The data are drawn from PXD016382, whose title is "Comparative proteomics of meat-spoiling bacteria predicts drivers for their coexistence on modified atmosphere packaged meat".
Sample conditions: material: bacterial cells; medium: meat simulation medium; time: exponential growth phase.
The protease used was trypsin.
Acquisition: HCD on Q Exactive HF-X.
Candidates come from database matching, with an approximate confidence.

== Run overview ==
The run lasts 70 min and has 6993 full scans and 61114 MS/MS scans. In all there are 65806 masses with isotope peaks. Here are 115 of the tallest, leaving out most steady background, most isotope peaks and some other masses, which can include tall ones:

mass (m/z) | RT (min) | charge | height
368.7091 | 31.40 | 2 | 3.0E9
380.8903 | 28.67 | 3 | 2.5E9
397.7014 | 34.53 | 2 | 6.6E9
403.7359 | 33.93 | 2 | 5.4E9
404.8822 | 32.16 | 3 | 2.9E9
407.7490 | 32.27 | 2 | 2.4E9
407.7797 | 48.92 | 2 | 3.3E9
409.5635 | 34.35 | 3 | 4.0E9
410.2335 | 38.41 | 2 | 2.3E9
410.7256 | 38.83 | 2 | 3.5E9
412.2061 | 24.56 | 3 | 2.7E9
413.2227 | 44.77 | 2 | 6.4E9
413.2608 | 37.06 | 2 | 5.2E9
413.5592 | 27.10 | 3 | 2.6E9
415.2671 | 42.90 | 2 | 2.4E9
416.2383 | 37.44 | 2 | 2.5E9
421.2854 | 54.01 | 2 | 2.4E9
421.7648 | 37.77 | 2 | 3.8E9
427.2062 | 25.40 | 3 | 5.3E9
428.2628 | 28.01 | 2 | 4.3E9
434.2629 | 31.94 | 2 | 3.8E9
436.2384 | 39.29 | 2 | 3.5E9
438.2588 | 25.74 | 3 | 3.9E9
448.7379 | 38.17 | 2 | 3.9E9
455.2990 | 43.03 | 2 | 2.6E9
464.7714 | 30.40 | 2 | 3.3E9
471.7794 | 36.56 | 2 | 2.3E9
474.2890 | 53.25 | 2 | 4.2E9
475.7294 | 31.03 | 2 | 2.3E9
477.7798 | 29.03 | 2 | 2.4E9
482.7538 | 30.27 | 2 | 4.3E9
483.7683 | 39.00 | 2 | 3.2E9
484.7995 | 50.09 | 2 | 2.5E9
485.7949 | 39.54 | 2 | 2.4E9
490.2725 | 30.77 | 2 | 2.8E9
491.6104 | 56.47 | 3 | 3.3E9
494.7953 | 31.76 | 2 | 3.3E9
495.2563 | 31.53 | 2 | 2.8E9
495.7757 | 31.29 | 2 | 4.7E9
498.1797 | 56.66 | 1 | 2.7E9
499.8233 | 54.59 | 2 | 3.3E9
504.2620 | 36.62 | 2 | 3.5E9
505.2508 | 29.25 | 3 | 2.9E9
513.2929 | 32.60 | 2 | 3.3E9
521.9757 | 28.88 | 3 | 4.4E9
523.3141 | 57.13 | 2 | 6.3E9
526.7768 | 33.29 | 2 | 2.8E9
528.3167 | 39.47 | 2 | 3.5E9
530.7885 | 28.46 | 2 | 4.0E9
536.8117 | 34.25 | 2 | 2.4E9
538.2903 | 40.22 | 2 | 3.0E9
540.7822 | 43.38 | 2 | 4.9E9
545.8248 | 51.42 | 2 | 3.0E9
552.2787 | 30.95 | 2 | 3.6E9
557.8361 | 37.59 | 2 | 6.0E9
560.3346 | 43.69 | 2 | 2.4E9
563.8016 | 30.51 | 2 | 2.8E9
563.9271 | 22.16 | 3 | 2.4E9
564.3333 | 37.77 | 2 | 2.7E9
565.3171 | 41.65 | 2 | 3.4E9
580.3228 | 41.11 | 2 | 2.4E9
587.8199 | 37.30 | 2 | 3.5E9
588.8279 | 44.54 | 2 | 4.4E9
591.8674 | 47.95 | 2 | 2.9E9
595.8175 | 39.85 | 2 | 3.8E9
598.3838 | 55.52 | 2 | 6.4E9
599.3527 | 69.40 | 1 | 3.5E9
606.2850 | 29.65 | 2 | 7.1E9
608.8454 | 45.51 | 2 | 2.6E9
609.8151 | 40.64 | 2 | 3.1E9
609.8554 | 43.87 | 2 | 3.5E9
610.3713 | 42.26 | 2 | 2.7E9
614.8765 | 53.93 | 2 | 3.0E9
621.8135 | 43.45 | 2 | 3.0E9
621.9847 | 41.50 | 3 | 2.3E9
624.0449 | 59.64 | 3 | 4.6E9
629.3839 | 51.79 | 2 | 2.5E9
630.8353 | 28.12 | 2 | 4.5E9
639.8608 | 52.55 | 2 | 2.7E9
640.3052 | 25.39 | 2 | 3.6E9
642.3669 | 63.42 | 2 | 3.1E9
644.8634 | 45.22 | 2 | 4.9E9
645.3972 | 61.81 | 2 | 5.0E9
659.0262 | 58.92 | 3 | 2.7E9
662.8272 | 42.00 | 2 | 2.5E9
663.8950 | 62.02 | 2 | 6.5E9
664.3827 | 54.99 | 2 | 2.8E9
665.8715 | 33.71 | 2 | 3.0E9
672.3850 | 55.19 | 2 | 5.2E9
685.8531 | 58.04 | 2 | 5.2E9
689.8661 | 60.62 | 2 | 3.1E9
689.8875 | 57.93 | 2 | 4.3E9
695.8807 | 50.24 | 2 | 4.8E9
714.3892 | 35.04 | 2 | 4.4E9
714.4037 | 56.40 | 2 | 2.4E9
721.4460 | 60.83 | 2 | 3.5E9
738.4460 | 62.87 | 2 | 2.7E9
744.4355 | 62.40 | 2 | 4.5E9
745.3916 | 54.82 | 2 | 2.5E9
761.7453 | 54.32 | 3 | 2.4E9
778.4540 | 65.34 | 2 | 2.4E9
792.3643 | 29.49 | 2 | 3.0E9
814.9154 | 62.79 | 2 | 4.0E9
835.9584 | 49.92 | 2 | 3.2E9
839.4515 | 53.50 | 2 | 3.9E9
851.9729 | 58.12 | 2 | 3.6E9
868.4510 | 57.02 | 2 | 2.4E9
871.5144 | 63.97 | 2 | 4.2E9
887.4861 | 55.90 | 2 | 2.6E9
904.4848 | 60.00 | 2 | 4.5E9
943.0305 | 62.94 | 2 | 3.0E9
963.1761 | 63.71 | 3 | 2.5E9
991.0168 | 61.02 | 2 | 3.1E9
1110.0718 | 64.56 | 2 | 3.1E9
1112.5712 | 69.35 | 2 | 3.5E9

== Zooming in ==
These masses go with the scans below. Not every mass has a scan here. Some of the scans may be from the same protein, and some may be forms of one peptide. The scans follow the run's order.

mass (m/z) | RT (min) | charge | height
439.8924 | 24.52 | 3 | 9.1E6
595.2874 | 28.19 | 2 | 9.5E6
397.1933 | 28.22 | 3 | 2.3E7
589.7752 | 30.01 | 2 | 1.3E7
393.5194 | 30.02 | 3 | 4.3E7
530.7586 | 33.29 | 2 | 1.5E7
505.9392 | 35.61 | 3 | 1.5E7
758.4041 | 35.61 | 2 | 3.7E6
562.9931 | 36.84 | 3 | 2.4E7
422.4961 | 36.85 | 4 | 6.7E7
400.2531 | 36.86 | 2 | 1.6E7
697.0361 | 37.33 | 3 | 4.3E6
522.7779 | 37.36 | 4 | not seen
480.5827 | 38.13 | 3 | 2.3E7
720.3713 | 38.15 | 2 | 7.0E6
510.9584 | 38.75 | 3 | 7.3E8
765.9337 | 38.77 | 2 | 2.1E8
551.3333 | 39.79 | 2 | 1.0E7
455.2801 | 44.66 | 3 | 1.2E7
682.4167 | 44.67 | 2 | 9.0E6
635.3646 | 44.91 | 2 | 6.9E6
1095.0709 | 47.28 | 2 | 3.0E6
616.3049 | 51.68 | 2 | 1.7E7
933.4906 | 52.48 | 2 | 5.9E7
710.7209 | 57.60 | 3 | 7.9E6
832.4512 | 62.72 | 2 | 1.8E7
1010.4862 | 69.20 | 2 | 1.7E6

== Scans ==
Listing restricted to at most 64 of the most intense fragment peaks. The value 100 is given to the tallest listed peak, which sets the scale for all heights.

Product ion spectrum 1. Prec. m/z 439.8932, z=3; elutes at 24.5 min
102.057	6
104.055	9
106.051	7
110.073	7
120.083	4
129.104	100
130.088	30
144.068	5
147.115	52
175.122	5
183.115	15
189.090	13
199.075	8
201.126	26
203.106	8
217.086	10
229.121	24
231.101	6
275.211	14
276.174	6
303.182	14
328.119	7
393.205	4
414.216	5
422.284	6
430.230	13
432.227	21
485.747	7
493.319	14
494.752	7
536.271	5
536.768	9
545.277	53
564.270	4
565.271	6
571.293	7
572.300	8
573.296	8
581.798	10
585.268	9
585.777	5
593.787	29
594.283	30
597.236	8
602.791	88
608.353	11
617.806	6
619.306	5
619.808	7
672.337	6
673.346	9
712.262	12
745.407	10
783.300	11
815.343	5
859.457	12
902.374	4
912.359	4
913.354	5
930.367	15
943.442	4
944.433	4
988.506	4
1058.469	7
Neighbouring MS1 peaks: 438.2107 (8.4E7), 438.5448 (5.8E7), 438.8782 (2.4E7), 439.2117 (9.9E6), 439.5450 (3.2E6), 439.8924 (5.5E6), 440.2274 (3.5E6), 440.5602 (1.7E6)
Assigned peaks: 147.115 (y1 +K), 275.211 (y2 +K), 422.284 (y3 +F), 493.319 (y4 +A), 608.353 (y5 +D), 745.407 (y6 +H), 859.457 (y7 +N), 430.230 (y7++), 988.506 (y8 +E), 494.752 (y8++), 545.277 (y9++ +T), 602.791 (y10++ +D), 229.121 (b2 +ID), 129.104 (y1-H2O), 130.088 (y1-NH3), 485.747 (y8-H2O++), 536.271 (y9-H2O++), 536.768 (y9-NH3++), 593.787 (y10-H2O++), 594.283 (y10-NH3++), 201.126 (a2), 189.090 (internal DT-CO), 199.075 (internal DT-H2O), 203.106 (internal TE-CO), 217.086 (internal DT), 231.101 (internal TE), 276.174 (internal FK), 102.057 (E immonium), 110.073 (H immonium), 120.083 (F immonium)
Possible sequences:
1. IDTENHDAFKK (99%)
Protein: tRNA uridine(34) hydroxylase (trhO, A0A2R8A1M9)

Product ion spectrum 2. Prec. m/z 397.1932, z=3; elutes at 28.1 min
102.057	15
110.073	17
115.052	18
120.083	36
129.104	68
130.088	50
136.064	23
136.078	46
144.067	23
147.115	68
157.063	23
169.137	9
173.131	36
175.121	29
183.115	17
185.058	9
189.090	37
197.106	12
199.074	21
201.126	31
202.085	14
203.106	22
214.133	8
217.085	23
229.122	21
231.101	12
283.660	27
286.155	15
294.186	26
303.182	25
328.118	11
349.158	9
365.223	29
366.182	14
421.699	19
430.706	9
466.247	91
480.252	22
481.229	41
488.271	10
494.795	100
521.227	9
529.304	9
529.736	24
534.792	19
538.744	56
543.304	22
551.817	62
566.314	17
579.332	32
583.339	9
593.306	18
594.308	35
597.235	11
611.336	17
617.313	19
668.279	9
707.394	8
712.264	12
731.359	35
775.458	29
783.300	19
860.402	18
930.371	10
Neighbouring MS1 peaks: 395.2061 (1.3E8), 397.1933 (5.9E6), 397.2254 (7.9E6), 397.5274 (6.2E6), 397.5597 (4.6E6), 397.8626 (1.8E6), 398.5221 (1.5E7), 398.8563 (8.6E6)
Relative to scan 1, the neutral mass is about 128.10 Da lighter. Recurring here: scan 1's b2 and y1. Shifted by that mass: scan 1's y3 to 294.186 (y2 here), y4 to 365.223 (y3 here), y5 to 480.252 (y4 here), y6 to 617.313 (y5 here), y7 to 731.359 (y6 here).
Assigned peaks: 147.115 (y1 +K), 294.186 (y2 +F), 365.223 (y3 +A), 183.115 (y3++), 480.252 (y4 +D), 617.313 (y5 +H), 731.359 (y6 +N), 366.182 (y6++), 860.402 (y7 +E), 430.706 (y7++), 481.229 (y8++ +T), 538.744 (y9++ +D), 229.122 (b2 +ID), 129.104 (y1-H2O), 130.088 (y1-NH3), 421.699 (y7-H2O++), 529.736 (y9-H2O++), 201.126 (a2), 102.057 (E immonium), 110.073 (H immonium), 120.083 (F immonium)
Possible sequences:
1. IDTENHDAFK (99%)
Protein: tRNA uridine(34) hydroxylase (trhO, A0A2R8A1M9)

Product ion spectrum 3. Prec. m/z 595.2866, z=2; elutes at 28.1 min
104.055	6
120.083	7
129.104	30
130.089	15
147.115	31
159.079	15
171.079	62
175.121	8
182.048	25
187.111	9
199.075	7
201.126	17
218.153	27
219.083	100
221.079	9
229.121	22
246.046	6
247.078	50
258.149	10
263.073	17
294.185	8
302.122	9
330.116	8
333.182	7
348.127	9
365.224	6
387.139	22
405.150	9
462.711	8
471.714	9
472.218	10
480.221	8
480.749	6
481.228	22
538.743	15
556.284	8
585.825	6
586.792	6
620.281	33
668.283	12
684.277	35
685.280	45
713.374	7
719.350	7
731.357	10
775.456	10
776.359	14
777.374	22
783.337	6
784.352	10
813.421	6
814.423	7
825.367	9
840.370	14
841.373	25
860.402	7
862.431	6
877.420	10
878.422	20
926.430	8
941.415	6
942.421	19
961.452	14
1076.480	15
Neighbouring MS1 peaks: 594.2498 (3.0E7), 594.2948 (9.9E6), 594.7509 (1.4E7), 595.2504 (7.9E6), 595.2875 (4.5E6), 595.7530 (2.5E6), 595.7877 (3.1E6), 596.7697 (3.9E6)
The same neutral mass as scan 2, in a different charge state and at about the same time. Shared peaks include that scan's b2, y1, y2, y3, y6, y7, y8++ and y9++.
Assigned peaks: 147.115 (y1 +K), 294.185 (y2 +F), 365.224 (y3 +A), 731.357 (y6 +NHD), 860.402 (y7 +E), 961.452 (y8 +T), 481.228 (y8++), 1076.480 (y9 +D), 538.743 (y9++), 229.121 (b2 +ID), 129.104 (y1-H2O), 130.089 (y1-NH3), 201.126 (a2), 120.083 (F immonium)
Possible sequences:
1. IDTENHDAFK (99%)
Protein: tRNA uridine(34) hydroxylase (trhO, A0A2R8A1M9)

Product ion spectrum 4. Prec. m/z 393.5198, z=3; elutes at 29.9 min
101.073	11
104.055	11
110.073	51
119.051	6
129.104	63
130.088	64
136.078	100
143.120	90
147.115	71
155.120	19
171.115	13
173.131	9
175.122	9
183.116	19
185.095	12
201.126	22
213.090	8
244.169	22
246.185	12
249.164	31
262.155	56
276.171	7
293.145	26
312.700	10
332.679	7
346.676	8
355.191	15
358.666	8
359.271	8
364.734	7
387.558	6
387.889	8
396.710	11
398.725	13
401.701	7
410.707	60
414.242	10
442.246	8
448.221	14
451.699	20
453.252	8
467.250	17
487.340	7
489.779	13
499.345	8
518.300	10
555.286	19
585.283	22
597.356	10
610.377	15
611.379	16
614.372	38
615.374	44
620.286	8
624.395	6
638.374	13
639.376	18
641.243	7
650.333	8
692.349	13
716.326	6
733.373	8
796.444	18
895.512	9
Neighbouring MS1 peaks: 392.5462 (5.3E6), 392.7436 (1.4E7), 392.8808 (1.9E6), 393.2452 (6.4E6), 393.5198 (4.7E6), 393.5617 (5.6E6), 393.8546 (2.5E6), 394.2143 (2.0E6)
Assigned peaks: 175.122 (y1 +R), 262.155 (y2 +S), 448.221 (y4 +AD), 585.283 (y5 +H), 293.145 (y5++), 716.326 (y6 +M), 358.666 (y6++), 451.699 (y8++ +DA), 249.164 (a2), 104.055 (M immonium), 110.073 (H immonium), 136.078 (Y immonium)
Possible sequences:
1. YIDAMHADSR (99%)
Protein: tRNA uridine(34) hydroxylase (trhO, A0A2R8A1M9)

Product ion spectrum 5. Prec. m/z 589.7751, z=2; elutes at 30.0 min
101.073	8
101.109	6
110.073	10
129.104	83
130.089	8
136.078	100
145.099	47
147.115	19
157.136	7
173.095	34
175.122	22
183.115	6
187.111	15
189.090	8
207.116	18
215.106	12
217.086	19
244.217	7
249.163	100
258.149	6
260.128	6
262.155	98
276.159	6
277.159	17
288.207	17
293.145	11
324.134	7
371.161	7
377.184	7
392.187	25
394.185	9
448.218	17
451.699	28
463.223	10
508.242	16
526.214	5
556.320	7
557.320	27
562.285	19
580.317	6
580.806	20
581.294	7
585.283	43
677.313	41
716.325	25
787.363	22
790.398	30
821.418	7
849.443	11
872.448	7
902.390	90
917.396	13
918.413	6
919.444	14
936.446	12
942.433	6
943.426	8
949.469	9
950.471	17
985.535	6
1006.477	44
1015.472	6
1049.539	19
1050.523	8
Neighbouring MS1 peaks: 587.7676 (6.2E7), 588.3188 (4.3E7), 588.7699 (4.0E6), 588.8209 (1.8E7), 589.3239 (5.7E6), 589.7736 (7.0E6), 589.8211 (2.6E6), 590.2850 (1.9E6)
The same neutral mass as scan 4, in a different charge state and at about the same time. Recurring here: that scan's y1, y2, y4, y5, y5++, y6 and y8++.
Assigned peaks: 175.122 (y1 +R), 262.155 (y2 +S), 377.184 (y3 +D), 448.218 (y4 +A), 585.283 (y5 +H), 293.145 (y5++), 716.325 (y6 +M), 787.363 (y7 +A), 394.185 (y7++), 902.390 (y8 +D), 451.699 (y8++), 1015.472 (y9 +I), 508.242 (y9++), 277.159 (b2 +YI), 392.187 (b3 +D), 463.223 (b4 +A), 917.396 (b8), 249.163 (a2), 324.134 (internal HAD), 110.073 (H immonium), 136.078 (Y immonium)
Possible sequences:
1. YIDAMHADSR (99%)
Protein: tRNA uridine(34) hydroxylase (trhO, A0A2R8A1M9)

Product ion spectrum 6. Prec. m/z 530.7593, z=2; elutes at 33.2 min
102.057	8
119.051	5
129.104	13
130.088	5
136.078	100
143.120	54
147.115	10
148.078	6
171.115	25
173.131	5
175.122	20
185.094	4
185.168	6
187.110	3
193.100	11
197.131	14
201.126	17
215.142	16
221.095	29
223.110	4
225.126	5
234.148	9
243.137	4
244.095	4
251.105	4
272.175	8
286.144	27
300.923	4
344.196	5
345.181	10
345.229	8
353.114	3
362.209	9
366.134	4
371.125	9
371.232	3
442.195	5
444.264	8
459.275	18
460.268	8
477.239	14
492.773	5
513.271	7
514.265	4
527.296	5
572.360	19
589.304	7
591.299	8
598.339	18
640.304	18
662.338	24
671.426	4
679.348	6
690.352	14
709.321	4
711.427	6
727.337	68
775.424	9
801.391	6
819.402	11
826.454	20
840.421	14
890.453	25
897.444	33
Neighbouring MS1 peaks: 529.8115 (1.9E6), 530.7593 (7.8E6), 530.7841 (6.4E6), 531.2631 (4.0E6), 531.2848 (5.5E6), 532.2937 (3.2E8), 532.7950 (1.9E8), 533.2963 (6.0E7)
Assigned peaks: 147.115 (y1 +K), 234.148 (y2 +S), 362.209 (y3 +Q), 477.239 (y4 +D), 640.304 (y5 +Y), 727.337 (y6 +S), 840.421 (y7 +I), 897.444 (y8 +G), 221.095 (b2 +YG), 129.104 (y1-H2O), 130.088 (y1-NH3), 344.196 (y3-H2O), 345.181 (y3-NH3), 709.321 (y6-H2O), 193.100 (a2), 366.134 (internal SYD), 136.078 (Y immonium)
Possible sequences:
1. YGISYDQSK (99%)
Protein: DsbA family oxidoreductase (MX635_02250, A0AAW8R6Z8)
Further peaks fit a co-eluting peptide: AVDIAM[Oxidation]TAPR/2 at m/z 530.79, with 171.115 (b2), 175.122 (y1), 272.175 (y2), 286.144 (b3), 444.264 (y4), 591.299 (y5), 662.338 (y6), 775.424 (y7), 890.453 (y8)

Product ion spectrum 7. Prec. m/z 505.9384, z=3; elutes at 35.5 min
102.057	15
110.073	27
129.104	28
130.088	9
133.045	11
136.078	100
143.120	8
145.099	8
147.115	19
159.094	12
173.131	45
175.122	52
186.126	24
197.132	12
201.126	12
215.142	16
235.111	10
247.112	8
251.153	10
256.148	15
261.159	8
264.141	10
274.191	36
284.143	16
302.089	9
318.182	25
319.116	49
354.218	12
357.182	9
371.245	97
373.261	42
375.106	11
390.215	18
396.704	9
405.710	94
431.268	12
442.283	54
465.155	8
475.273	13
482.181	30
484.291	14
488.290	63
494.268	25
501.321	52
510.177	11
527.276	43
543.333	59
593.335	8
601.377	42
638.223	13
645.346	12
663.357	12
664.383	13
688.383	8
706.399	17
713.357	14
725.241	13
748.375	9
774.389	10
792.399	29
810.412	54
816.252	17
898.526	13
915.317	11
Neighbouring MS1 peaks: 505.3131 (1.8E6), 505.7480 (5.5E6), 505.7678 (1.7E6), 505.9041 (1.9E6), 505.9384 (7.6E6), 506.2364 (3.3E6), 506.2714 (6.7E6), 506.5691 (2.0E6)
Assigned peaks: 175.122 (y1 +R), 274.191 (y2 +V), 371.245 (y3 +P), 186.126 (y3++), 442.283 (y4 +A), 543.333 (y5 +T), 706.399 (y6 +Y), 810.412 (b7), 405.710 (b7++), 354.218 (y3-NH3), 688.383 (y6-H2O), 475.273 (b4-H2O), 663.357 (b6-H2O), 792.399 (b7-H2O), 396.704 (b7-H2O++), 102.057 (a1), 215.142 (a2), 197.132 (internal PV), 251.153 (internal IH), 110.073 (H immonium), 136.078 (Y immonium)
Possible sequences:
1. EIIHSTEYTAPVR (99%)
Protein: DsbA family oxidoreductase (MX635_02250, A0AAW8R6Z8)
Further peaks fit a co-eluting peptide: EHNC[Carbamidomethyl]DC[Carbamidomethyl]VIGLGGGK/3 at m/z 505.90, with 147.115 (y1), 261.159 (y3), 318.182 (y4), 431.268 (y5), 488.290 (y6), 601.377 (y7), 816.252 (b6), 915.317 (b7)

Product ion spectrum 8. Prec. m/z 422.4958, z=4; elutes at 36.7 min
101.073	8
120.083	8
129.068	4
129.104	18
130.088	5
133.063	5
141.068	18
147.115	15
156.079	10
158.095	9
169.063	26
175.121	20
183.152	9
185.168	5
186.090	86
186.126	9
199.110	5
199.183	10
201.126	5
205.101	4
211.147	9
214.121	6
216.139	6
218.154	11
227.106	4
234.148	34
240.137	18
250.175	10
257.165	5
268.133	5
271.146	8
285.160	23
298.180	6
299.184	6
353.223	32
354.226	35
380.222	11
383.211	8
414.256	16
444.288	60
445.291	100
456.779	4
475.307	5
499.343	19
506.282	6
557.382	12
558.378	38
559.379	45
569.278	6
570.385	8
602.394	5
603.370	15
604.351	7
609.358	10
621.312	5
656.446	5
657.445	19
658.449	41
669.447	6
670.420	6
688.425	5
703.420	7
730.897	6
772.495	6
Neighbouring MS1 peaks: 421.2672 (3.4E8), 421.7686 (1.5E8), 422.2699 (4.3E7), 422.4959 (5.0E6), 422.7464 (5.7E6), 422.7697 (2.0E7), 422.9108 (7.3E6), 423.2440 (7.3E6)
Assigned peaks: 175.121 (y1 +R), 475.307 (y4 +TAK), 604.351 (y5 +E), 703.420 (y6 +V), 609.358 (y11++), 730.897 (y13++ +DQ), 158.095 (y1-NH3), 199.183 (a2), 101.073 (Q immonium)
Possible sequences:
1. ILDQSADKIVETAKR (90%)
Protein: Small ribosomal subunit protein uS10 (rpsJ, A0A4R9CKX2)

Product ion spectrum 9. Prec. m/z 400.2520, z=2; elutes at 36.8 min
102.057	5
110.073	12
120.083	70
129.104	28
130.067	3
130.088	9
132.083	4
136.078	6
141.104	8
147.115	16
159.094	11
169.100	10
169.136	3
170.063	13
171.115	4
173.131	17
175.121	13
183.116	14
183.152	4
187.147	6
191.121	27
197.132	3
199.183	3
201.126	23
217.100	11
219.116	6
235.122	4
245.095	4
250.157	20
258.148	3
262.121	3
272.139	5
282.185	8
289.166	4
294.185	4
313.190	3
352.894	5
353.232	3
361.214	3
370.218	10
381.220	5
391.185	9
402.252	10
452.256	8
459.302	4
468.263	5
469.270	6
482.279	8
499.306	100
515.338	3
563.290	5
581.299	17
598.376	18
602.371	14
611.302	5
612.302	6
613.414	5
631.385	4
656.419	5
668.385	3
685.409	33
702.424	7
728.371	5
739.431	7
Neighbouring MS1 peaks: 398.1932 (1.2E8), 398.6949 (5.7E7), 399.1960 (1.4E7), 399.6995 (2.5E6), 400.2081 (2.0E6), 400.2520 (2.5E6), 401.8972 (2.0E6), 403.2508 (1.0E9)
Assigned peaks: 175.121 (y1 +R), 289.166 (y2 +N), 402.252 (y3 +I), 499.306 (y4 +P), 250.157 (y4++), 598.376 (y5 +V), 685.409 (y6 +S), 201.126 (b2 +IS), 272.139 (y2-NH3), 482.279 (y4-NH3), 668.385 (y6-NH3), 183.116 (b2-H2O), 282.185 (b3-H2O), 173.131 (a2)
Possible sequences:
1. ISVPINR at M+1 (99%)
Protein: tRNA uridine(34) hydroxylase (trhO, A0A2R8A1M9)

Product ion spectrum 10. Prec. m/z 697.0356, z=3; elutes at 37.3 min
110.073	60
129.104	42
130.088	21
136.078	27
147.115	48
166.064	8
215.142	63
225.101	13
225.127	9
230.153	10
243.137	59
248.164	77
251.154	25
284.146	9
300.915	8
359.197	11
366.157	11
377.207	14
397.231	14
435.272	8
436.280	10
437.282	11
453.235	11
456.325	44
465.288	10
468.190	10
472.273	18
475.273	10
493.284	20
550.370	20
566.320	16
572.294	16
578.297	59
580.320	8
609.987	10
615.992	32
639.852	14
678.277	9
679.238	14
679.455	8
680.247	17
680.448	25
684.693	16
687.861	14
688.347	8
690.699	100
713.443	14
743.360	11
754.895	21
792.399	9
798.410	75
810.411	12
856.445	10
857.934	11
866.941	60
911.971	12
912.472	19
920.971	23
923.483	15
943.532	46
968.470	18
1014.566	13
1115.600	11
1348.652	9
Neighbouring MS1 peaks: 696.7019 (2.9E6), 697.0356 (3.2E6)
Assigned peaks: 147.115 (y1 +K), 248.164 (y2 +T), 377.207 (y3 +E), 943.532 (y8), 472.273 (y8++), 1014.566 (y9 +A), 639.852 (y11++ +YT), 754.895 (y13++ +TE), 798.410 (y14++ +S), 866.941 (y15++ +H), 578.297 (y15+++), 923.483 (y16++ +I), 615.992 (y16+++), 243.137 (b2 +EI), 493.284 (b4 +IH), 580.320 (b5 +S), 810.411 (b7 +TE), 856.445 (b15++), 920.971 (b16++ +E), 129.104 (y1-H2O), 130.088 (y1-NH3), 230.153 (y2-H2O), 359.197 (y3-H2O), 857.934 (y15-H2O++), 225.127 (b2-H2O), 475.273 (b4-H2O), 792.399 (b7-H2O), 911.971 (b16-H2O++), 215.142 (a2), 465.288 (a4), 690.699 (precursor-H2O+++), 225.101 (internal HS), 251.154 (internal IH), 110.073 (H immonium), 136.078 (Y immonium), 912.472 (b16-H2O++ isotope)
Possible sequences:
1. EIIHSTEYTAPVRVDETK at M+1 (99%)
Protein: DsbA family oxidoreductase (MX635_02250, A0AAW8R6Z8)

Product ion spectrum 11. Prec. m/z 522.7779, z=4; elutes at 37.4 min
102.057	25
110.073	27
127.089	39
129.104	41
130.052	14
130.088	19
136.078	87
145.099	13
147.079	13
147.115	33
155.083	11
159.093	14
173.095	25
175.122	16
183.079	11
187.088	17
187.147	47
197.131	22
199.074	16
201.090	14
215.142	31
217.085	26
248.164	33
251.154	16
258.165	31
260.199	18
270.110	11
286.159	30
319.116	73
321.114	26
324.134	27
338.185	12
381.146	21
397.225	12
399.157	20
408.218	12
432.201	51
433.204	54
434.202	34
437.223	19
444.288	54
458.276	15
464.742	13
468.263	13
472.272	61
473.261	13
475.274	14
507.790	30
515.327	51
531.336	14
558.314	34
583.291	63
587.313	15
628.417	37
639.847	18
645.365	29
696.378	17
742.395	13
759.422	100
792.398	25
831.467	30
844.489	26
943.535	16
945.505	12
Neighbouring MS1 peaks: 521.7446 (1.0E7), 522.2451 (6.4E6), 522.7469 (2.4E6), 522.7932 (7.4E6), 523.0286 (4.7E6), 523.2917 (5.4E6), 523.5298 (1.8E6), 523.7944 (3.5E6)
Assigned peaks: 147.115 (y1 +K), 248.164 (y2 +T), 943.535 (y8), 472.272 (y8++), 507.790 (y9++ +A), 558.314 (y10++ +T), 639.847 (y11++ +Y), 129.104 (y1-H2O), 130.088 (y1-NH3), 475.274 (b4-H2O), 792.398 (b7-H2O), 102.057 (a1), 215.142 (a2), 338.185 (internal IHS), 696.378 (internal PVRVDE), 110.073 (H immonium), 136.078 (Y immonium)
Possible sequences:
1. EIIHSTEYTAPVRVDETK (90%)
Protein: DsbA family oxidoreductase (MX635_02250, A0AAW8R6Z8)

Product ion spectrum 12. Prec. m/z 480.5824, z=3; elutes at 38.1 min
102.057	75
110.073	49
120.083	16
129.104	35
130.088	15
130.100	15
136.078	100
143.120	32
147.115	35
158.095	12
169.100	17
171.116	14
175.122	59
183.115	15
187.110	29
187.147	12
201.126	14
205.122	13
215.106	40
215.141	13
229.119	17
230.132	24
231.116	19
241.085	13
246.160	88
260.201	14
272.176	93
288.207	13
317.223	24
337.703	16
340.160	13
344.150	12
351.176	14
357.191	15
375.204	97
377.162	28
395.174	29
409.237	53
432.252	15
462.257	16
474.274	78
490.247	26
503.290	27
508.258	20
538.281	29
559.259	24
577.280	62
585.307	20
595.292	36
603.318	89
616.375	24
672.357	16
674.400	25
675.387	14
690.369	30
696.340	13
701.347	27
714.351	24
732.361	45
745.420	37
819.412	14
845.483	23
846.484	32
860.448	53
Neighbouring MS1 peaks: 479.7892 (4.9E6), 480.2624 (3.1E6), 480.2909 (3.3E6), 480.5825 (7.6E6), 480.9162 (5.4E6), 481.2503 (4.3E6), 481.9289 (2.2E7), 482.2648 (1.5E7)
Assigned peaks: 175.122 (y1 +R), 246.160 (y2 +A), 375.204 (y3 +E), 474.274 (y4 +V), 603.318 (y5 +E), 732.361 (y6 +E), 395.174 (b3 +EQH), 508.258 (b4 +L), 595.292 (b5 +S), 158.095 (y1-NH3), 357.191 (y3-H2O), 585.307 (y5-H2O), 714.351 (y6-H2O), 241.085 (b2-NH3), 377.162 (b3-H2O), 490.247 (b4-H2O), 577.280 (b5-H2O), 690.369 (b6-H2O), 819.412 (b7-H2O), 102.057 (a1), 183.115 (internal LS-H2O), 201.126 (internal LS), 229.119 (internal EV), 110.073 (H immonium)
Possible sequences:
1. EQHLSIEEVEAR (99%)
Protein: tRNA uridine(34) hydroxylase (trhO, A0A2R8A1M9)

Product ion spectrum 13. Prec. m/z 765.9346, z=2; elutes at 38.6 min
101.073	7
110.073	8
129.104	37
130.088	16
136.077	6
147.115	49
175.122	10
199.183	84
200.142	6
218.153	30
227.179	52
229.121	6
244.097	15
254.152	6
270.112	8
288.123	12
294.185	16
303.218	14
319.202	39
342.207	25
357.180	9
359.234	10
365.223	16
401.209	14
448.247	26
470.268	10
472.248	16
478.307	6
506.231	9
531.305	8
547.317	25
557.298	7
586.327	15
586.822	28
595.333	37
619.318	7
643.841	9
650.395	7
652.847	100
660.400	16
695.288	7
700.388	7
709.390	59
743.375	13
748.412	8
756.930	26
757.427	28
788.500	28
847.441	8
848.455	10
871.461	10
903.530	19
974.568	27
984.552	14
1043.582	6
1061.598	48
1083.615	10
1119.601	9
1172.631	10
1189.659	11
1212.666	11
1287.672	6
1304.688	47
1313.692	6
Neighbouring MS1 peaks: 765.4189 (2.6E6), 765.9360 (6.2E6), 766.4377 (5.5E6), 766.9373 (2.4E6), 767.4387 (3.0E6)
Relative to scan 8, this peptide measures about 156.10 Da lighter. Moved by the same mass, divided by the ion's charge: that scan's y4 to 319.202 (y3 here), y5 to 448.247 (y4 here), y6 to 547.317 (y5 here), y11++ to 531.305 (y10++ here), y13++ to 652.847 (y12++ here).
Assigned peaks: 147.115 (y1 +K), 218.153 (y2 +A), 319.202 (y3 +T), 448.247 (y4 +E), 547.317 (y5 +V), 660.400 (y6 +I), 788.500 (y7 +K), 903.530 (y8 +D), 974.568 (y9 +A), 1061.598 (y10 +S), 531.305 (y10++), 1189.659 (y11 +Q), 595.333 (y11++), 1304.688 (y12 +D), 652.847 (y12++), 709.390 (y13++ +L), 227.179 (b2 +IL), 342.207 (b3 +D), 470.268 (b4 +Q), 557.298 (b5 +S), 743.375 (b7 +AD), 871.461 (b8 +K), 984.552 (b9 +I), 1083.615 (b10 +V), 1212.666 (b11 +E), 129.104 (y1-H2O), 130.088 (y1-NH3), 200.142 (y2-H2O), 1043.582 (y10-H2O), 1172.631 (y11-NH3), 586.327 (y11-H2O++), 586.822 (y11-NH3++), 1287.672 (y12-NH3), 643.841 (y12-H2O++), 700.388 (y13-H2O++), 199.183 (a2), 756.930 (precursor-H2O++), 229.121 (internal LD), 244.097 (internal DQ), 357.180 (internal LDQ), 401.209 (internal VETA), 101.073 (Q immonium), 757.427 (precursor-H2O++ isotope)
Possible sequences:
1. ILDQSADKIVETAK (99%)
Protein: Small ribosomal subunit protein uS10 (rpsJ, A0A4R9CKX2)

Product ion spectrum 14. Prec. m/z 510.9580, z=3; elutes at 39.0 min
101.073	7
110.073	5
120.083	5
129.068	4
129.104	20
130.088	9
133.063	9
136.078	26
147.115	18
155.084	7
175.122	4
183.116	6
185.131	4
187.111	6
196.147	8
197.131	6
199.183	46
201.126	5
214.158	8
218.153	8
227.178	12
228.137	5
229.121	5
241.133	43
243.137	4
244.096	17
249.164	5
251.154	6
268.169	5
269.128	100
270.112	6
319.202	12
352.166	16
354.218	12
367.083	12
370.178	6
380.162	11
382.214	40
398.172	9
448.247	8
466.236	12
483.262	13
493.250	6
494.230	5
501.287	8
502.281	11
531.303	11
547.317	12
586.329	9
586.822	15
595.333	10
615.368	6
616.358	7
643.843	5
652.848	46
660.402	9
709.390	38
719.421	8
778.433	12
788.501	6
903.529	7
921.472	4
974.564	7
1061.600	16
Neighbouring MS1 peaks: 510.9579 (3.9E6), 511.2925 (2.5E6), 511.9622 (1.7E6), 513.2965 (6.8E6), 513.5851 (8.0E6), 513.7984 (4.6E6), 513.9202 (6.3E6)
Same neutral mass as scan 13, in a different charge state and at about the same time. The peaks in common include that scan's y7, y8, y9, y10, y10++, y11++, y12++ and y13++.
Assigned peaks: 147.115 (y1 +K), 218.153 (y2 +A), 319.202 (y3 +T), 448.247 (y4 +E), 547.317 (y5 +V), 660.402 (y6 +I), 788.501 (y7 +K), 903.529 (y8 +D), 974.564 (y9 +A), 1061.600 (y10 +S), 531.303 (y10++), 595.333 (y11++ +Q), 652.848 (y12++ +D), 709.390 (y13++ +L), 227.178 (b2 +IL), 129.104 (y1-H2O), 130.088 (y1-NH3), 201.126 (y2-NH3), 586.329 (y11-H2O++), 586.822 (y11-NH3++), 643.843 (y12-H2O++), 199.183 (a2), 101.073 (Q immonium)
Possible sequences:
1. ILDQSADKIVETAK (99%)
Protein: Small ribosomal subunit protein uS10 (rpsJ, A0A4R9CKX2)

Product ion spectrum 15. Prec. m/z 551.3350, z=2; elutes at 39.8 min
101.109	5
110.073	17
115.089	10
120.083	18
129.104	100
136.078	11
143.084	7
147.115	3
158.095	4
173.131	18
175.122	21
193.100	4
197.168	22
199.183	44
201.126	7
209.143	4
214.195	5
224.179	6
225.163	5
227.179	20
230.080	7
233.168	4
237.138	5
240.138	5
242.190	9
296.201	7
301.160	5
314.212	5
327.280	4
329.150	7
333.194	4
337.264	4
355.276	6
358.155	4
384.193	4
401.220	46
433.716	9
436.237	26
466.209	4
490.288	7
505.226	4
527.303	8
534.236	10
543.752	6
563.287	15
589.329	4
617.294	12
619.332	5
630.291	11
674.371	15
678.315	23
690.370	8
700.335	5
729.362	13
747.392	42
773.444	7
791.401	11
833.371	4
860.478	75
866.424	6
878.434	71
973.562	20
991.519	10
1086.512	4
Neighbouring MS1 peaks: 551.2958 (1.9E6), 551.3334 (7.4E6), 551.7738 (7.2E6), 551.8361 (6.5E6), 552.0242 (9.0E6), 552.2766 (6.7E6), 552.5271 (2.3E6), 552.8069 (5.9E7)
Assigned peaks: 175.122 (y1 +R), 490.288 (y4 +ALM), 619.332 (y5 +E), 690.370 (y6 +A), 747.392 (y7 +G), 860.478 (y8 +I), 973.562 (y9 +I), 242.190 (b2 +KI), 355.276 (b3 +I), 158.095 (y1-NH3), 224.179 (b2-H2O), 225.163 (b2-NH3), 337.264 (b3-H2O), 233.168 (b5-H2O++), 101.109 (a1), 214.195 (a2), 327.280 (a3), 329.150 (internal GAEA)
Possible sequences:
1. KIIGAEALMR (90%)
2. KLIGAEALMR (10%)
The I/L forms fit the peaks equally well.
Protein: EAL domain-containing protein (CKN69_05685, A0A7Z8CYS3)

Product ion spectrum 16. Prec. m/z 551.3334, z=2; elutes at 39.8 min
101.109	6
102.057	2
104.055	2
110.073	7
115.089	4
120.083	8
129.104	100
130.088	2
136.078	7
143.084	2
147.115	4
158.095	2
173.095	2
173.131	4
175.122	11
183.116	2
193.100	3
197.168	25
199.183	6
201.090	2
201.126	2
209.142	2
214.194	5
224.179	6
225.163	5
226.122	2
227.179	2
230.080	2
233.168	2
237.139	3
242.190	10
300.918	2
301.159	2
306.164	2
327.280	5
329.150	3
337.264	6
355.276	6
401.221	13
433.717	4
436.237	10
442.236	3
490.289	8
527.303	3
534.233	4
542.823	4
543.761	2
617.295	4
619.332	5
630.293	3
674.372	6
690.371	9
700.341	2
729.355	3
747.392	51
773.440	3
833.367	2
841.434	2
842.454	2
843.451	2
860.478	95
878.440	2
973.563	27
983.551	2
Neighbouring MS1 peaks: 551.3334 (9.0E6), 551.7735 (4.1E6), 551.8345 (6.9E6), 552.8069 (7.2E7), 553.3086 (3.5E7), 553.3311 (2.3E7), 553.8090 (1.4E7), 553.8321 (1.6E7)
The same precursor as scan 15 and at about the same time. Shared peaks include scan 15's b3, y1, y4, y5, y6, y7, y8 and y9.
Assigned peaks: 175.122 (y1 +R), 306.164 (y2 +M), 490.289 (y4 +AL), 619.332 (y5 +E), 690.371 (y6 +A), 747.392 (y7 +G), 860.478 (y8 +I), 973.563 (y9 +I), 242.190 (b2 +KI), 355.276 (b3 +I), 158.095 (y1-NH3), 843.451 (y8-NH3), 224.179 (b2-H2O), 225.163 (b2-NH3), 337.264 (b3-H2O), 233.168 (b5-H2O++), 101.109 (a1), 214.194 (a2), 327.280 (a3), 542.823 (precursor-NH3++), 173.095 (internal AE-CO), 199.183 (internal II-CO), 201.090 (internal AE), 227.179 (internal II), 329.150 (internal GAEA), 102.057 (E immonium), 104.055 (M immonium)
Possible sequences:
1. KIIGAEALMR (90%)
2. KLIGAEALMR (10%)
The I/L forms fit the peaks equally well.
Protein: EAL domain-containing protein (CKN69_05685, A0A7Z8CYS3)

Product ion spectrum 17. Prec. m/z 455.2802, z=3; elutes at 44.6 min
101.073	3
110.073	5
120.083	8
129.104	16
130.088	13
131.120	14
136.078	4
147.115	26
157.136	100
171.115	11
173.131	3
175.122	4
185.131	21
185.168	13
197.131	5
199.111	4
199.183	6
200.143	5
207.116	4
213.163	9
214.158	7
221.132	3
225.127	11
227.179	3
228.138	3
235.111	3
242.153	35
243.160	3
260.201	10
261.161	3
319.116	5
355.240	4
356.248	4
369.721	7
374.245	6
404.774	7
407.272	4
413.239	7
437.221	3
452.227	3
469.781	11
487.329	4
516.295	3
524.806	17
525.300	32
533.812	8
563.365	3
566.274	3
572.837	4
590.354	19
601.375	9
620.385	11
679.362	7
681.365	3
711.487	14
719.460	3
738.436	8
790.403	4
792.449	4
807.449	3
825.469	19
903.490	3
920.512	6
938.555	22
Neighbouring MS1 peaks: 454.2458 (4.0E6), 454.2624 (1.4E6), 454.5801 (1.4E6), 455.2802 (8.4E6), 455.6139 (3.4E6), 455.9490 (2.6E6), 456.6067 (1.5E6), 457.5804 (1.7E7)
Assigned peaks: 147.115 (y1 +K), 260.201 (y2 +I), 374.245 (y3 +N), 487.329 (y4 +L), 601.375 (y5 +N), 738.436 (y6 +H), 369.721 (y6++), 825.469 (y7 +S), 413.239 (y7++), 938.555 (y8 +L), 469.781 (y8++), 533.812 (y9++ +Q), 590.354 (y10++ +I), 185.131 (b2 +AI), 129.104 (y1-H2O), 130.088 (y1-NH3), 524.806 (y9-H2O++), 525.300 (y9-NH3++), 157.136 (a2), 199.183 (internal II-CO), 200.143 (internal NL-CO), 214.158 (internal IQ-CO), 227.179 (internal II), 228.138 (internal NL), 242.153 (internal IQ), 355.240 (internal IIQ), 101.073 (Q immonium), 110.073 (H immonium)
Possible sequences:
1. AIIQLSHNLNIK (99%)
Protein: EAL domain-containing protein (CKN69_05685, A0A7Z8CYS3)

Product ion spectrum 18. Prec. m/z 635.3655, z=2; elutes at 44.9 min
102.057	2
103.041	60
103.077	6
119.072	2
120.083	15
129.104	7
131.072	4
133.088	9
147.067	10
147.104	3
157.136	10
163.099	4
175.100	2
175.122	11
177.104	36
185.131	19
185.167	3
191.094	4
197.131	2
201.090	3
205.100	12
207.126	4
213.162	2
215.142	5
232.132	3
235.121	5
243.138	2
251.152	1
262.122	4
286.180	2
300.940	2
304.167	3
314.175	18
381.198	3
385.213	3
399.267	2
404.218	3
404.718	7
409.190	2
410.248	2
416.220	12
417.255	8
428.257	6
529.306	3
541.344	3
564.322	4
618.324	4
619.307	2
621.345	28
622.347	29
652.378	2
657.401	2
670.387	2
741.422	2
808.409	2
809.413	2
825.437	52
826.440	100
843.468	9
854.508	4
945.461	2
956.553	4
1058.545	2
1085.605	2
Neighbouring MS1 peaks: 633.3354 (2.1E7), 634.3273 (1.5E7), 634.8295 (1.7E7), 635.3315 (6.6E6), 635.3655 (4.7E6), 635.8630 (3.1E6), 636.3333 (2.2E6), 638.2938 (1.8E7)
Assigned peaks: 232.132 (y2 +NV), 416.220 (y4 +PS), 529.306 (y5 +L), 657.401 (y6 +K), 843.468 (y8 +GE), 956.553 (y9 +I), 1085.605 (y10 +E), 185.131 (b2 +LA), 314.175 (b3 +E), 741.422 (b7), 854.508 (b8 +L), 385.213 (y7-NH3++), 826.440 (y8-NH3), 157.136 (a2), 286.180 (a3), 201.090 (internal AE), 215.142 (internal EI-CO), 243.138 (internal EI), 428.257 (internal IGEK), 102.057 (E immonium)
Possible sequences:
1. LAEIGEKLPSNV (99%)
Protein: tRNA uridine(34) hydroxylase (trhO, A0A2R8A1M9)

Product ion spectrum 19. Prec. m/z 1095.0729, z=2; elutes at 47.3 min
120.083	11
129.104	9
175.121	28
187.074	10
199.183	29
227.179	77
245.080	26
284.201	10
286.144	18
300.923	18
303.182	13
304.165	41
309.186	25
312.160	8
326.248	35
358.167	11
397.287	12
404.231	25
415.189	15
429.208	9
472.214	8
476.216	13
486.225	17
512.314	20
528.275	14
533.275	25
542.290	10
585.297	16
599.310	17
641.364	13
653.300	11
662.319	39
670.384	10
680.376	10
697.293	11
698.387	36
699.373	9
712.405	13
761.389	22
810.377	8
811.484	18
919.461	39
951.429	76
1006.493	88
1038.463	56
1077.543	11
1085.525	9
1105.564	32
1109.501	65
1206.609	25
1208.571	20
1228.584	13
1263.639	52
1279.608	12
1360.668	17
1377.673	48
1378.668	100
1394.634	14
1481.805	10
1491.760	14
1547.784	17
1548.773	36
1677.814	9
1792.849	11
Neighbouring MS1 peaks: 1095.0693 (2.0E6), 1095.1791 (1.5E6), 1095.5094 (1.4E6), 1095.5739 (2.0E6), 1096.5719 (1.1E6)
Assigned peaks: 175.121 (y1 +R), 303.182 (y2 +Q), 404.231 (y3 +T), 533.275 (y4 +E), 662.319 (y5 +E), 761.389 (y6 +V), 919.461 (y8 +GT), 1006.493 (y9 +S), 1105.564 (y10 +V), 1206.609 (y11 +T), 1263.639 (y12 +G), 1378.668 (y13 +N[Deamidated]), 1491.760 (y14 +I), 1548.773 (y15 +G), 1677.814 (y16 +E), 1792.849 (y17 +D), 227.179 (b2 +IL), 326.248 (b3 +V), 397.287 (b4 +A), 512.314 (b5 +D), 641.364 (b6 +E), 698.387 (b7 +G), 680.376 (b7-H2O), 199.183 (a2), 670.384 (a7), 187.074 (internal AD), 245.080 (internal DE), 284.201 (internal LVA), 286.144 (internal VAD), 358.167 (internal VEE), 415.189 (internal VADE)
Possible sequences:
1. ILVADEGIN[Deamidated]GTVSGTVEETQR (90%)
Protein: tRNA uridine(34) hydroxylase (trhO, A0A2R8A1M9)

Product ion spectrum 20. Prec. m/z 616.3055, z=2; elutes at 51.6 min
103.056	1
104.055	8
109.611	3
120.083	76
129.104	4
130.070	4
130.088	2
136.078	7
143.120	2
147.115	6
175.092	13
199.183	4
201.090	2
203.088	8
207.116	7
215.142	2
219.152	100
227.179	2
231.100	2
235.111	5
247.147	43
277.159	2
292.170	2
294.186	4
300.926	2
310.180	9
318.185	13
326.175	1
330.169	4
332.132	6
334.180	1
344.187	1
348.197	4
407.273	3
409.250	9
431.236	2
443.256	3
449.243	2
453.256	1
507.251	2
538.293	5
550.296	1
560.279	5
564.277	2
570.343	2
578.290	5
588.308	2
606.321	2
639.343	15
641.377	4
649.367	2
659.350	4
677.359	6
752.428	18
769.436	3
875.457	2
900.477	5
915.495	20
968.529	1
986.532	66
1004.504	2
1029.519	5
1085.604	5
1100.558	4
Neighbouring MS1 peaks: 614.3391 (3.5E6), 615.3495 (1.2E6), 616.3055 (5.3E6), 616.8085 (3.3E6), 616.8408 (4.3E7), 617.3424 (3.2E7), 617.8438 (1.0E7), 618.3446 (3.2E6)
Assigned peaks: 147.115 (y1 +K), 294.186 (y2 +F), 407.273 (y3 +L), 641.377 (y5 +AY), 769.436 (y6 +Q), 900.477 (y7 +M), 1029.519 (y8 +E), 1100.558 (y9 +A), 203.088 (b2 +MA), 332.132 (b3 +E), 129.104 (y1-H2O), 130.088 (y1-NH3), 277.159 (y2-NH3), 175.092 (a2), 348.197 (internal AYL), 104.055 (M immonium), 120.083 (F immonium), 136.078 (Y immonium)
Possible sequences:
1. MAEMQAYLFK (99%)
Protein: EAL domain-containing protein (CKN69_05685, A0A7Z8CYS3)
Further peaks fit a co-eluting peptide: FVAYLTEVYK/2 at m/z 616.84, with 247.147 (b2), 310.180 (y2), 318.185 (b3), 409.250 (y3), 538.293 (y4), 639.343 (y5), 752.428 (y6), 915.495 (y7), 986.532 (y8), 1085.604 (y9)

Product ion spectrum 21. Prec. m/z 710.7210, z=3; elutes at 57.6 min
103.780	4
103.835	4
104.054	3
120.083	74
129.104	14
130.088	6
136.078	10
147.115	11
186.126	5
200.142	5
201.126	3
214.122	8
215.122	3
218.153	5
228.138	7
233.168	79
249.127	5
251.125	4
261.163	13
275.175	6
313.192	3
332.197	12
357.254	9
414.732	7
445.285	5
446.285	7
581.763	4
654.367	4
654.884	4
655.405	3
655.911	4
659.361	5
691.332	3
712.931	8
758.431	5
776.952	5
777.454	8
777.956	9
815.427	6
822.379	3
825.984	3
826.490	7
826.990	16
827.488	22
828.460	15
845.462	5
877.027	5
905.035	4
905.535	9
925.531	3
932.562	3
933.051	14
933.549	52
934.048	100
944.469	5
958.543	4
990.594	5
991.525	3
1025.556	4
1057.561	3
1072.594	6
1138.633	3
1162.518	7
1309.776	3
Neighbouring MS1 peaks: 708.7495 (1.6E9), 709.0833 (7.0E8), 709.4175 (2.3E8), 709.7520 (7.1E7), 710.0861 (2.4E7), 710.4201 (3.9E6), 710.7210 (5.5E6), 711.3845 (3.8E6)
Assigned peaks: 147.115 (y1 +K), 357.254 (y3 +PL), 815.427 (y7), 944.469 (y8 +E), 1057.561 (y9 +L), 659.361 (b5), 758.431 (b6 +V), 845.462 (b7 +S), 958.543 (b8 +L), 1072.594 (b9 +N), 129.104 (y1-H2O), 130.088 (y1-NH3), 136.078 (Y immonium)
Possible sequences:
1. YRPELVSLNLEDDIDPLK at M+1 (90%)
Protein: tRNA uridine(34) hydroxylase (trhO, A0A2R8A1M9)

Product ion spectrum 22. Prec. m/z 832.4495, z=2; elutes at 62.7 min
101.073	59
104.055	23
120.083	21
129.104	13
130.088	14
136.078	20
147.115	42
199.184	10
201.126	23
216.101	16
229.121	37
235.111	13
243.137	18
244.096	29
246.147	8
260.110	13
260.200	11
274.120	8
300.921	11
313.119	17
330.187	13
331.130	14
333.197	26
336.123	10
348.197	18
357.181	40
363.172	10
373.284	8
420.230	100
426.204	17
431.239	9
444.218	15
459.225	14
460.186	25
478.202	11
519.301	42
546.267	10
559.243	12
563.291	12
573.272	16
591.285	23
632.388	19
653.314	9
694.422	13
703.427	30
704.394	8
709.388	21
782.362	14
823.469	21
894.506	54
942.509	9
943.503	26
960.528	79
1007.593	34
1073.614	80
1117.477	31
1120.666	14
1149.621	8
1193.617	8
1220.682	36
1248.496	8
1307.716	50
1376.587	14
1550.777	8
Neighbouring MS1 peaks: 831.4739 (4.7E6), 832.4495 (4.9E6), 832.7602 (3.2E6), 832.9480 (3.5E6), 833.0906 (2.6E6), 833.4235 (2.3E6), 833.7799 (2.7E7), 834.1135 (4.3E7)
Assigned peaks: 147.115 (y1 +K), 333.197 (y2 +W), 420.230 (y3 +S), 519.301 (y4 +V), 632.388 (y5 +L), 703.427 (y6 +A), 960.528 (y8 +QE), 1073.614 (y9 +I), 1220.682 (y10 +F), 1307.716 (y11 +S), 229.121 (b2 +ID), 357.181 (b3 +Q), 444.218 (b4 +S), 591.285 (b5 +F), 129.104 (y1-H2O), 130.088 (y1-NH3), 942.509 (y8-H2O), 943.503 (y8-NH3), 709.388 (y12-H2O++), 426.204 (b4-H2O), 573.272 (b5-H2O), 201.126 (a2), 563.291 (a5), 216.101 (internal QS), 235.111 (internal SF), 244.096 (internal DQ), 274.120 (internal SW), 313.119 (internal DQS-H2O), 330.187 (internal SFI-H2O), 331.130 (internal DQS), 348.197 (internal SFI), 363.172 (internal QSF), 478.202 (internal DQSF), 101.073 (Q immonium), 120.083 (F immonium)
Possible sequences:
1. IDQSFIQEALVSWK (99%)
Protein: EAL domain-containing protein (CKN69_05685, A0A7Z8CYS3)

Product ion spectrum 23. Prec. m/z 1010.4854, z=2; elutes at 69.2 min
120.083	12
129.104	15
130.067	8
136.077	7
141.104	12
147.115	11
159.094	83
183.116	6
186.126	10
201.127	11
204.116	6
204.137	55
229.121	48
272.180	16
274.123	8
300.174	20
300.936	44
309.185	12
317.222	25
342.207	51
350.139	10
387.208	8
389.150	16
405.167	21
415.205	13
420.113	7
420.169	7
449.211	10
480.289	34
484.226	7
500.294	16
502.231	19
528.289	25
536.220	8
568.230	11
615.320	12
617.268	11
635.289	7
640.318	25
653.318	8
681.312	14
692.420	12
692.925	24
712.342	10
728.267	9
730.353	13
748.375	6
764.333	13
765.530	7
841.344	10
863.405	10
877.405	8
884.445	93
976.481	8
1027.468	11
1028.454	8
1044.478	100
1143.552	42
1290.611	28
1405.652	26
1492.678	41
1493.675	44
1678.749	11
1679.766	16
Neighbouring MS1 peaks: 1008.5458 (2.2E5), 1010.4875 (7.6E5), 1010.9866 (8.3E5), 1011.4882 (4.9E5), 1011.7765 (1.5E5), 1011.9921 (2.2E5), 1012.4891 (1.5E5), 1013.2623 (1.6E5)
Assigned peaks: 147.115 (y1 +K), 204.137 (y2 +G), 317.222 (y3 +I), 480.289 (y4 +Y), 640.318 (y5 +C[Carbamidomethyl]), 884.445 (y7 +PF), 1044.478 (y8 +C[Carbamidomethyl]), 1143.552 (y9 +V), 1290.611 (y10 +F), 1405.652 (y11 +D), 1492.678 (y12 +S), 1678.749 (y13 +W), 229.121 (b2 +ID), 342.207 (b3 +I), 528.289 (b4 +W), 615.320 (b5 +S), 730.353 (b6 +D), 877.405 (b7 +F), 976.481 (b8 +V), 129.104 (y1-H2O), 186.126 (y2-H2O), 712.342 (b6-H2O), 201.127 (a2), 500.294 (a4), 272.180 (internal IW-CO), 274.123 (internal WS), 300.174 (internal IW), 350.139 (internal SDF), 387.208 (internal IWS), 389.150 (internal WSD), 405.167 (internal C[Carbamidomethyl]PF), 415.205 (internal DIW), 449.211 (internal SDFV), 536.220 (internal WSDF), 568.230 (internal PFC[Carbamidomethyl]Y), 681.312 (internal PFC[Carbamidomethyl]YI), 120.083 (F immonium), 136.077 (Y immonium), 159.094 (W immonium), 1493.675 (y12 isotope), 1679.766 (y13 isotope)
Possible sequences:
1. IDIWSDFVC[Carbamidomethyl]PFC[Carbamidomethyl]YIGK (99%)
Protein: DsbA family oxidoreductase (MX635_02250, A0AAW8R6Z8)

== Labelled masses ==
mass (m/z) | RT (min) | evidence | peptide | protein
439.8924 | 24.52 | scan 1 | IDTENHDAFKK | trhO
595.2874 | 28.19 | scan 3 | IDTENHDAFK | trhO
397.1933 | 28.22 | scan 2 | IDTENHDAFK | trhO
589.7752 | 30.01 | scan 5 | YIDAMHADSR | trhO
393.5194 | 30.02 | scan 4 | YIDAMHADSR | trhO
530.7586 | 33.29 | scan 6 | YGISYDQSK | DsbA family oxidoreductase (A0AAW8R6Z8)
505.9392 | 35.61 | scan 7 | EIIHSTEYTAPVR | DsbA family oxidoreductase (A0AAW8R6Z8)
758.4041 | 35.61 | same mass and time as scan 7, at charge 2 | EIIHSTEYTAPVR | DsbA family oxidoreductase (A0AAW8R6Z8)
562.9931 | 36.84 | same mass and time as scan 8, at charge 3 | ILDQSADKIVETAKR | rpsJ
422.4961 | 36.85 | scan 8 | ILDQSADKIVETAKR | rpsJ
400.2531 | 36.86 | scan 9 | ISVPINR at M+1 | trhO
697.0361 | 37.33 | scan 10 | EIIHSTEYTAPVRVDETK at M+1 | DsbA family oxidoreductase (A0AAW8R6Z8)
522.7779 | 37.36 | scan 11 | EIIHSTEYTAPVRVDETK | DsbA family oxidoreductase (A0AAW8R6Z8)
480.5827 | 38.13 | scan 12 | EQHLSIEEVEAR | trhO
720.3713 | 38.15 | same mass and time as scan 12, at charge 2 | EQHLSIEEVEAR | trhO
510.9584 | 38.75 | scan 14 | ILDQSADKIVETAK | rpsJ
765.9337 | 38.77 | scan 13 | ILDQSADKIVETAK | rpsJ
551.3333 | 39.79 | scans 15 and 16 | KIIGAEALMR | EAL domain-containing protein (A0A7Z8CYS3)
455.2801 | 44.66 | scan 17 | AIIQLSHNLNIK | EAL domain-containing protein (A0A7Z8CYS3)
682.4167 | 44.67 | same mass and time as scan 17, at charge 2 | AIIQLSHNLNIK | EAL domain-containing protein (A0A7Z8CYS3)
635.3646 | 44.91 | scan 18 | LAEIGEKLPSNV | trhO
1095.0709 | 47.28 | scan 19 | ILVADEGIN[Deamidated]GTVSGTVEETQR | trhO
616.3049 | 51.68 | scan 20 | MAEMQAYLFK | EAL domain-containing protein (A0A7Z8CYS3)
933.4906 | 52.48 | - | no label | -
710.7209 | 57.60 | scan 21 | YRPELVSLNLEDDIDPLK at M+1 | trhO
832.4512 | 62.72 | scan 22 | IDQSFIQEALVSWK | EAL domain-containing protein (A0A7Z8CYS3)
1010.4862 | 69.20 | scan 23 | IDIWSDFVC[Carbamidomethyl]PFC[Carbamidomethyl]YIGK | DsbA family oxidoreductase (A0AAW8R6Z8)

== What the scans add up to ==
- Scans 1, 2, 3, 4, 5, 9, 12, 18, 19 and 21: 8 peptides of tRNA uridine(34) hydroxylase (trhO, A0A2R8A1M9). These scans cover residues 39-69, 77-87, 92-109, 232-238 and 298-321 of its 321 residues.
- Scans 6, 7, 10, 11 and 23: 4 peptides of DsbA family oxidoreductase (MX635_02250, A0AAW8R6Z8). These scans cover residues 3-18, 60-68 and 151-168 of its 228 residues.
- Scans 8, 13 and 14: 2 peptides of Small ribosomal subunit protein uS10 (rpsJ, A0A4R9CKX2). These scans cover residues 31-45 of its 116 residues.
- Scans 15, 16, 17, 20 and 22: 4 peptides of EAL domain-containing protein (CKN69_05685, A0A7Z8CYS3). These scans cover residues 33-42, 65-74, 179-192 and 199-210 of its 262 residues.